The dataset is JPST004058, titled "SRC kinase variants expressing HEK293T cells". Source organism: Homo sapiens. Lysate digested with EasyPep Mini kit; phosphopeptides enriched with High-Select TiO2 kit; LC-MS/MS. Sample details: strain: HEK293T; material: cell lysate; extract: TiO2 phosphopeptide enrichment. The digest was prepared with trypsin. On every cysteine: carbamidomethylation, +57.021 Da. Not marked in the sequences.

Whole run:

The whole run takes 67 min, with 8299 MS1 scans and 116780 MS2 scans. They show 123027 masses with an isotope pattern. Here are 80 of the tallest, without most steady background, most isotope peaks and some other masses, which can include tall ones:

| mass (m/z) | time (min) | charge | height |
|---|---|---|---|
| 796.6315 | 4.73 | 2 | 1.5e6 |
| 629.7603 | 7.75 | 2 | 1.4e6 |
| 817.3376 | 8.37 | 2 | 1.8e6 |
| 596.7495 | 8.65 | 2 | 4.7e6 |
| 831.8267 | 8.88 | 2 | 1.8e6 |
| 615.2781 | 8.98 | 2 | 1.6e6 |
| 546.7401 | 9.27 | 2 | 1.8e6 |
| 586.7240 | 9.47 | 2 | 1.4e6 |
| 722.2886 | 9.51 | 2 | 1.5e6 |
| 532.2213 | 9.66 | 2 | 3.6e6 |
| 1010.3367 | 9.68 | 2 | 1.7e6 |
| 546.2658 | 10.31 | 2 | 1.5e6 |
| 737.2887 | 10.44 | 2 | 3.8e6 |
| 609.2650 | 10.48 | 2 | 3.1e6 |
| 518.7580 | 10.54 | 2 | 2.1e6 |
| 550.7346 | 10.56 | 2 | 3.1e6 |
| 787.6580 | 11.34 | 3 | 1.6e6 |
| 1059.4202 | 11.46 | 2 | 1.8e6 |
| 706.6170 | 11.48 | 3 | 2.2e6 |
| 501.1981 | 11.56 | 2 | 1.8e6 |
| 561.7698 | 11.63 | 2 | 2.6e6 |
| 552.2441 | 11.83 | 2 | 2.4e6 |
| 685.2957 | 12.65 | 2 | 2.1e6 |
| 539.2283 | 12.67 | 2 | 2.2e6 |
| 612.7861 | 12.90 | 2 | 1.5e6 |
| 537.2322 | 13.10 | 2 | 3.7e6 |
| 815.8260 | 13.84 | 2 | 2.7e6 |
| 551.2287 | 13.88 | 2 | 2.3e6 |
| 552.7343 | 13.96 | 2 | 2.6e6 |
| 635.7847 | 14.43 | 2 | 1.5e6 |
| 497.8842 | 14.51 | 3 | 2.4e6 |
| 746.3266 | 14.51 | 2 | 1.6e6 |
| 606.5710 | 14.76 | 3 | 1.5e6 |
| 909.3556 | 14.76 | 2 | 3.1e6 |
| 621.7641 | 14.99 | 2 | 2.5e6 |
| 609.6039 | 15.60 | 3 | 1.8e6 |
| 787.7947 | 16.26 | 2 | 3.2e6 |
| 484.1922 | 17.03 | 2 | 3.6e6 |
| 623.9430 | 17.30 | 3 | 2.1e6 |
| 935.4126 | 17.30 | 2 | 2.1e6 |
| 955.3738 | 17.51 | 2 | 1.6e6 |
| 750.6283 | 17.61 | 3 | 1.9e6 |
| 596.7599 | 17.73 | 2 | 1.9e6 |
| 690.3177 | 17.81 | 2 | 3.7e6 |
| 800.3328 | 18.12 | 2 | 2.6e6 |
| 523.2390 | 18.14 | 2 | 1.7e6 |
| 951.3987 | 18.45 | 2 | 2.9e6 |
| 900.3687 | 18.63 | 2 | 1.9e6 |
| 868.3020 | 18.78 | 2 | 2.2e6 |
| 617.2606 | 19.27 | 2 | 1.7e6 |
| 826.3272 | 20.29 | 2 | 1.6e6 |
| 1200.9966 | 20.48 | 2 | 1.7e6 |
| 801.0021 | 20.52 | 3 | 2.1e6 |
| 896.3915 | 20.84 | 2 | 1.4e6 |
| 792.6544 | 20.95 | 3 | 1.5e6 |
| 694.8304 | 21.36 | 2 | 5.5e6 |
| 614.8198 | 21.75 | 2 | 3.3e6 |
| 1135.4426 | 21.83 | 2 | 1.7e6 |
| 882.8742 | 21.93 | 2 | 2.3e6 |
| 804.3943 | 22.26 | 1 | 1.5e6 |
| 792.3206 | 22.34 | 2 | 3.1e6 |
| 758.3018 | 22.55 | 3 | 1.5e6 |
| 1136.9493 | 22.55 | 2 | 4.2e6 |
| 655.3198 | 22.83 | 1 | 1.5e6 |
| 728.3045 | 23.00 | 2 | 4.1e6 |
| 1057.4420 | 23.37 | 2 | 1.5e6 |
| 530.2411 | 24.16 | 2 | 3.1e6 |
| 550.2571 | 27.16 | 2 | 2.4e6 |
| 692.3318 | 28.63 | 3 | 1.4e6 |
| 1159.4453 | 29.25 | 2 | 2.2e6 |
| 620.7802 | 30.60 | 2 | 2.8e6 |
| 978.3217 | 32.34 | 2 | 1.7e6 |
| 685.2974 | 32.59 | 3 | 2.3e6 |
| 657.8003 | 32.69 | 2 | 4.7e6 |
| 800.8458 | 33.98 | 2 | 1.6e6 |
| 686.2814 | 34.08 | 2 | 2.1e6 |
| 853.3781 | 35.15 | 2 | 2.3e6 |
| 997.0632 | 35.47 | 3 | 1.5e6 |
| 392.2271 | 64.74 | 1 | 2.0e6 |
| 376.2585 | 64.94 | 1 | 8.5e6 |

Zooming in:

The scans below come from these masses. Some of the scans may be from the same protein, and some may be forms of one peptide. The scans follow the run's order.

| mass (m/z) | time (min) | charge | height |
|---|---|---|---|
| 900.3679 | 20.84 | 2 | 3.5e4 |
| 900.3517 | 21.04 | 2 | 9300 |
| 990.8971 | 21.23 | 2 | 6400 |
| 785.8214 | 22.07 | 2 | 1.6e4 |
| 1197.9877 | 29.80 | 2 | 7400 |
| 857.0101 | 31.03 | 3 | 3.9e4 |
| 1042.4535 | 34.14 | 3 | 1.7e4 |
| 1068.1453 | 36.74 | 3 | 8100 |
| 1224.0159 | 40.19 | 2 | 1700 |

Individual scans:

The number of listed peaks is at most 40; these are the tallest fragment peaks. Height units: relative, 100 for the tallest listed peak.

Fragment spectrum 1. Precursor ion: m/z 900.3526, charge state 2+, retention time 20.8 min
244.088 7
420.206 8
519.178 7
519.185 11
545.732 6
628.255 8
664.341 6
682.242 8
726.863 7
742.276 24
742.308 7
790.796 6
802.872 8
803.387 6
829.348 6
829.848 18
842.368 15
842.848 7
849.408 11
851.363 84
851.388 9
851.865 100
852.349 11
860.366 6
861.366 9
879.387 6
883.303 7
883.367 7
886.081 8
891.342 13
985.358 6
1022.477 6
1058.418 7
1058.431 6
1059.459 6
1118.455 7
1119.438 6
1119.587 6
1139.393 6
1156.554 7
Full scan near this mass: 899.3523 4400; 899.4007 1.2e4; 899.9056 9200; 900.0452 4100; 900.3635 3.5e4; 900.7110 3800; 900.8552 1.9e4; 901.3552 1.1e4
Proposed peptide: TTRTS[+79.9663]DVGGYYY[+79.9663]EK
Reliability: outside chance, 20%
Lower-ranked matches: TTRT[+79.9663]SDVGGYYY[+79.9663]EK [outside chance, 15%]; TT[+79.9663]RTSDVGGYYY[+79.9663]EK [outside chance, 10%]; T[+79.9663]TRTSDVGGYYY[+79.9663]EK [outside chance, 10%]; something unlisted [uncertain, 45%]
The doubt is over which residue is modified.
Labelled peaks (first sequence): 519.19 y3, 682.24 y4, 742.28 b6, 790.80 y12-NH3++, 851.36 precursor-H3PO4++, 851.87 precursor-H3PO4++ isotope, 891.34 precursor-H2O++, 1058.42 y8, 1118.46 b10

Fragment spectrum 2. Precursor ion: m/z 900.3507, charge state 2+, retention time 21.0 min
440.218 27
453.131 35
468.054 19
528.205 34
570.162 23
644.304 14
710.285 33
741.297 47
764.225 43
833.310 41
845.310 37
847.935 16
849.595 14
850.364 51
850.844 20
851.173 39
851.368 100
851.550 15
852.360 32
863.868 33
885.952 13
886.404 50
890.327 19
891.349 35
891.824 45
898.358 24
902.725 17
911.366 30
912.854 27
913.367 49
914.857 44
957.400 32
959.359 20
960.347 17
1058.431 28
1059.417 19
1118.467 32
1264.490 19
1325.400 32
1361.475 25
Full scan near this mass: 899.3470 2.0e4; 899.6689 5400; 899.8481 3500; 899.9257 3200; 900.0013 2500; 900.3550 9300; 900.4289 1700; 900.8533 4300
Proposed peptide: TTRTS[+79.9663]DVGGYY[+79.9663]YEK
Reliability: outside chance, 30%
Lower-ranked matches: T[+79.9663]TRTSDVGGYY[+79.9663]YEK [outside chance, 10%]; TTRTS[+79.9663]DVGGYYY[+79.9663]EK [outside chance, 10%]; TTRTS[+79.9663]DVGGY[+79.9663]YYEK [outside chance, 10%]; something unlisted [uncertain, 40%]
The doubt is over which residue is modified.
Labelled peaks (first sequence): 570.16 YY[+79.9663]Y internal, 644.30 b6-H3PO4, 845.31 y5, 851.37 precursor-H3PO4++, 891.35 precursor-H2O++, 891.82 precursor-NH3++, 898.36 b8, 959.36 y7, 1058.43 y8, 1118.47 b10, 1361.48 b11

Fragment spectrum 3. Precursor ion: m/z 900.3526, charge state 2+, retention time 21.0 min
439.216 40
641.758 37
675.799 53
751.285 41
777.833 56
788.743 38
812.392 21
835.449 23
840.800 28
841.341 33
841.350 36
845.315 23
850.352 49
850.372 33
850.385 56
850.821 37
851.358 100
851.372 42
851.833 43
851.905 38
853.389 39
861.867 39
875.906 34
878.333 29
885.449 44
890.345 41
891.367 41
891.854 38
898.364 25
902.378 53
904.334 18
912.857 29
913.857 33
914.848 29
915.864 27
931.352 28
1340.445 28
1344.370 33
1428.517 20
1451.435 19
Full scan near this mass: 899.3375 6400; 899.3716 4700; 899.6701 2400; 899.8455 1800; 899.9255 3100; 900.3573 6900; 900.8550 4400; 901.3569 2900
Proposed peptide: TTRTS[+79.9663]DVGGY[+79.9663]YYEK
Reliability: uncertain, 45%
Lower-ranked matches: TTRTS[+79.9663]DVGGYY[+79.9663]YEK [outside chance, 20%]; something unlisted [outside chance, 35%]
The doubt is over which residue is modified.
Labelled peaks (first sequence): 439.22 y3, 841.34 b7, 845.32 y5, 851.36 precursor-H3PO4++, 898.36 b8, 1340.45 y10

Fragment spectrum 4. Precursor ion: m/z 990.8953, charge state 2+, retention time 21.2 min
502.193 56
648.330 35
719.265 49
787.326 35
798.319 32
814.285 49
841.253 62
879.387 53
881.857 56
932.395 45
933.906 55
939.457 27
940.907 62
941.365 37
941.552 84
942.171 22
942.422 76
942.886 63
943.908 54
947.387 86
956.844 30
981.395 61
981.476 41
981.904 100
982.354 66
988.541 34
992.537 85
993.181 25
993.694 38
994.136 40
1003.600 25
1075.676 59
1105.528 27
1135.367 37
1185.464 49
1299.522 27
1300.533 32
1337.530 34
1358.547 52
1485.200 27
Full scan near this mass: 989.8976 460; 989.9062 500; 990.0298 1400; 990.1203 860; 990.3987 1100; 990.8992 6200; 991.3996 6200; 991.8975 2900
Proposed peptide: TTKS[+79.9663]PSDSGYSY[+79.9663]ETIGK
Reliability: outside chance, 20%
Lower-ranked matches: TTKS[+79.9663]PSDSGY[+79.9663]SYETIGK [outside chance, 20%]; something unlisted [uncertain, 60%]
The doubt is over which residue is modified.
Labelled peaks (first sequence): 941.37 b9, 981.90 precursor-H2O++, 1299.52 y11, 1300.53 y11 isotope

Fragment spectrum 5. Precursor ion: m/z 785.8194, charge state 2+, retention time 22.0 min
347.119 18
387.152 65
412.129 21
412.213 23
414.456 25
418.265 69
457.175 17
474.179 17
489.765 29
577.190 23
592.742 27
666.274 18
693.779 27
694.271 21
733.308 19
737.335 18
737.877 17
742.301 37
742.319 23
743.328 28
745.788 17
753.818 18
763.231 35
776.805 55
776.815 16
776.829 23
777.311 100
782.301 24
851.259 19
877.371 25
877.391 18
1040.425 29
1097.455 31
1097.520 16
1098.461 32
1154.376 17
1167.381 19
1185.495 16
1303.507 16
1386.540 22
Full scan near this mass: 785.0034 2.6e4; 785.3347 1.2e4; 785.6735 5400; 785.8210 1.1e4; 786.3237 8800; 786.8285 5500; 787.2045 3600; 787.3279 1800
Proposed peptide: SPSDSGYSY[+79.9663]ETIGK
Reliability: probable, 95%
Lower-ranked matches: none
Labelled peaks: 347.12 SDSG internal, 387.15 b4, 418.27 y4, 474.18 b5, 592.74 y10++, 666.27 a7, 693.78 y12++, 694.27 b7, 733.31 y13-H2O++, 742.30 y13++, 776.82 precursor-H2O++, 777.31 precursor-NH3++, 877.37 y7, 1040.43 y8, 1097.46 y9, 1098.46 y9 isotope, 1386.54 y12

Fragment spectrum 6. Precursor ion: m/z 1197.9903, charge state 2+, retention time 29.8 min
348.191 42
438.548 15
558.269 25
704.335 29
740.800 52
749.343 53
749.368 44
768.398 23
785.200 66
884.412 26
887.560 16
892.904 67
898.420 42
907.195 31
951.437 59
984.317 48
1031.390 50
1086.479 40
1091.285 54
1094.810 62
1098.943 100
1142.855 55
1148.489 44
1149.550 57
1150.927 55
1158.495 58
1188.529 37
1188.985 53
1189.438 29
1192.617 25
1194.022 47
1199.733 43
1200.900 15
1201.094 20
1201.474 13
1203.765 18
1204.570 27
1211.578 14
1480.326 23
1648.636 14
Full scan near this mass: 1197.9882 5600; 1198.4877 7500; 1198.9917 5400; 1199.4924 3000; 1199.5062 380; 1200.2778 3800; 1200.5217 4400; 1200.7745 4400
Proposed peptide: TPQASTYSY[+79.9663]ETSDLCYTAEK
Reliability: uncertain, 50%
Lower-ranked matches: something unlisted [uncertain, 50%]
Labelled peaks: 749.34 b7, 884.41 y7, 1086.48 y9, 1098.94 y18++, 1188.99 precursor-H2O++

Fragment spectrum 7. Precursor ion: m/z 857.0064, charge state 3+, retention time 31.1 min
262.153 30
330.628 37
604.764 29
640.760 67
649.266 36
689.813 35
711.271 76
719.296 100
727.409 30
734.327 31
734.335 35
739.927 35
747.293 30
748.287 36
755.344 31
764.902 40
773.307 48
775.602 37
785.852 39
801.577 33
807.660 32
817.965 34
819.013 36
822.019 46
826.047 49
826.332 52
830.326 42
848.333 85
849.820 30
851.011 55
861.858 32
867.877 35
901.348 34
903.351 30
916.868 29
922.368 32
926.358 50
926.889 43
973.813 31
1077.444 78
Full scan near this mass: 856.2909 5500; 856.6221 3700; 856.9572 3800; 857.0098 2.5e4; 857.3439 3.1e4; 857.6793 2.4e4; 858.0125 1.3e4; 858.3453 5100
Proposed peptide: TATCHSSSS[+79.9663]PPIDAASAEPY[+79.9663]GFR
Reliability: outside chance, 35%
Lower-ranked matches: TATCHS[+79.9663]SSSPPIDAASAEPY[+79.9663]GFR [outside chance, 15%]; TATCHSS[+79.9663]SSPPIDAASAEPY[+79.9663]GFR [outside chance, 15%]; T[+79.9663]ATCHSSSSPPIDAASAEPY[+79.9663]GFR [outside chance, 10%]; something unlisted [outside chance, 25%]
The doubt is over which residue is modified.
Labelled peaks (first sequence): 604.76 b12-H3PO4++, 711.27 b13++, 719.30 y5, 773.31 b15-H2O++, 785.85 y14++, 830.33 y6-H2O, 848.33 y6, 851.01 precursor-H2O+++, 901.35 b9-H3PO4, 916.87 b18-H2O++, 1077.44 y9

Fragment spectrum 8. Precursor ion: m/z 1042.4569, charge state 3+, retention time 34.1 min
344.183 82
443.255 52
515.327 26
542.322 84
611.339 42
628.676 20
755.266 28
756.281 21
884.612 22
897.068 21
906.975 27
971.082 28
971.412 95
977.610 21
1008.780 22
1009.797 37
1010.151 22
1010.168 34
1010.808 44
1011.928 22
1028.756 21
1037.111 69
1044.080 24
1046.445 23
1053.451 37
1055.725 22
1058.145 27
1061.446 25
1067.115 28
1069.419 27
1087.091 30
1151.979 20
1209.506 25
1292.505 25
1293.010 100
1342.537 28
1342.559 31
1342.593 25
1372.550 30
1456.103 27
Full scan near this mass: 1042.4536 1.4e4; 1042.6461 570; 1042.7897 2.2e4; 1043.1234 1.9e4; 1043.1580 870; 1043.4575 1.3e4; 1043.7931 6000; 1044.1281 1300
Proposed peptide: TLEVVSPSQSVTGSAGHTPYY[+79.9663]QS[+79.9663]PTDEK
Reliability: outside chance, 10%
Lower-ranked matches: TLEVVSPSQSVTGSAGHT[+79.9663]PYYQS[+79.9663]PTDEK [outside chance, 10%]; TLEVVSPSQSVTGSAGHTPY[+79.9663]YQS[+79.9663]PTDEK [outside chance, 10%]; TLEVVS[+79.9663]PSQSVTGSAGHTPYYQS[+79.9663]PTDEK [outside chance, 10%]; something unlisted [uncertain, 60%]
The doubt is over which residue is modified.
Labelled peaks (first sequence): 344.18 b3, 443.26 b4, 542.32 b5, 611.34 b6-H2O, 756.28 y6, 1009.80 precursor-H3PO4+++, 1292.51 y23++, 1342.59 y25-H3PO4++, 1456.10 y26++

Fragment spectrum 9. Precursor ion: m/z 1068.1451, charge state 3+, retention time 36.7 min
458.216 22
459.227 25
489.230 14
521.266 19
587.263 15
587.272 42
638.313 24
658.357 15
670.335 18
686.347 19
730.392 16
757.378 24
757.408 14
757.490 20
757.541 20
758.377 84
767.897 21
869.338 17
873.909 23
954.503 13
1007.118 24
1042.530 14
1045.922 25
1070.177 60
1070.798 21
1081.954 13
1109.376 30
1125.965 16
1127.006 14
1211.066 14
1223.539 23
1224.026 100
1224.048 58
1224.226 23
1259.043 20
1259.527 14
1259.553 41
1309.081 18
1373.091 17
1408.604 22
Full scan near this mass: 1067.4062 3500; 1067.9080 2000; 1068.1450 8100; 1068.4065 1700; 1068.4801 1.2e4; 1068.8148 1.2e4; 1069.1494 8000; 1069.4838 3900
Proposed peptide: VSAEAEVAPVSPEVTQEVVEEHCAS[+79.9663]PEDK
Reliability: uncertain, 60%
Lower-ranked matches: something unlisted [uncertain, 40%]
Labelled peaks: 458.22 b5, 587.26 b6, 686.35 b7, 757.38 b8, 1081.95 y18++, 1223.54 y21++, 1224.05 y21++ isotope, 1259.04 y22++, 1259.55 y22++ isotope, 1373.09 y24++, 1408.60 y25++

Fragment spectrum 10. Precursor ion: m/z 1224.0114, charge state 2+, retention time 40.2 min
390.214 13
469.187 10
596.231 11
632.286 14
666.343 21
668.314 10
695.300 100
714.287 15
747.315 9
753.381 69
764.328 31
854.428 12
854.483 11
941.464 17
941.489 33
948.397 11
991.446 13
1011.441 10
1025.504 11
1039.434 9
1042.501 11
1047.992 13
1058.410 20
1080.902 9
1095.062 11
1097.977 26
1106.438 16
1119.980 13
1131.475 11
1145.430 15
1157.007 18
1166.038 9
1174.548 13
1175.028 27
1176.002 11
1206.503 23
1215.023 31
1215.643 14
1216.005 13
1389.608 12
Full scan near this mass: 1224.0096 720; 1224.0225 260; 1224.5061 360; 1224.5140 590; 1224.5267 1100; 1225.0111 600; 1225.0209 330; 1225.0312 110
Proposed peptide: [-17.0265]-QGSPDQVS[+79.9663]PVSEMTSTSLYQDK
Reliability: probable, 90%
Lower-ranked matches: none
Labelled peaks: 596.23 b6, 666.34 y5, 695.30 b7, 753.38 y6, 764.33 b8-H3PO4, 854.43 y7, 941.46 y8, 1039.43 y18-NH3++, 1042.50 y9, 1058.41 b10, 1131.48 y20-NH3++, 1145.43 b11, 1175.03 precursor-H3PO4++, 1215.02 precursor-H2O++, 1389.61 y12

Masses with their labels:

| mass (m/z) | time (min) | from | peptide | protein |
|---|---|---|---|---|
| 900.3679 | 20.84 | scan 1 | TTRTS[+79.9663]DVGGYYY[+79.9663]EK (only a guess) | MAP1B, if the peptide is right |
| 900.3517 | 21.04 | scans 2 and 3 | TTRTS[+79.9663]DVGGY[+79.9663]YYEK (only a guess) | MAP1B, if the peptide is right |
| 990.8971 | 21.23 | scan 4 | TTKS[+79.9663]PSDSGYSY[+79.9663]ETIGK (only a guess) | MAP1B, if the peptide is right |
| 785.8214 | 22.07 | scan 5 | SPSDSGYSY[+79.9663]ETIGK | MAP1B |
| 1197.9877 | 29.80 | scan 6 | TPQASTYSY[+79.9663]ETSDLCYTAEK (only a guess) | MAP1B, if the peptide is right |
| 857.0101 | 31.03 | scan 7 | TATCHSSSS[+79.9663]PPIDAASAEPY[+79.9663]GFR (only a guess) | MAP1B, if the peptide is right |
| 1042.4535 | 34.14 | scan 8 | TLEVVSPSQSVTGSAGHTPYY[+79.9663]QS[+79.9663]PTDEK (only a guess) | MAP1B, if the peptide is right |
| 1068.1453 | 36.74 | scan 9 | VSAEAEVAPVSPEVTQEVVEEHCAS[+79.9663]PEDK (uncertain) | MAP1B, if the peptide is right |
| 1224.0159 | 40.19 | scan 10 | [-17.0265]-QGSPDQVS[+79.9663]PVSEMTSTSLYQDK | MAP1B |

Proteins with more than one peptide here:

- Scans 5 and 10: 2 peptides of Microtubule-associated protein 1B (MAP1B, P46821). These scans cover residues 1436-1457 and 1915-1928 of its 2468 residues. Scans 1, 2, 3, 4, 6, 7, 8 and 9 may belong here too.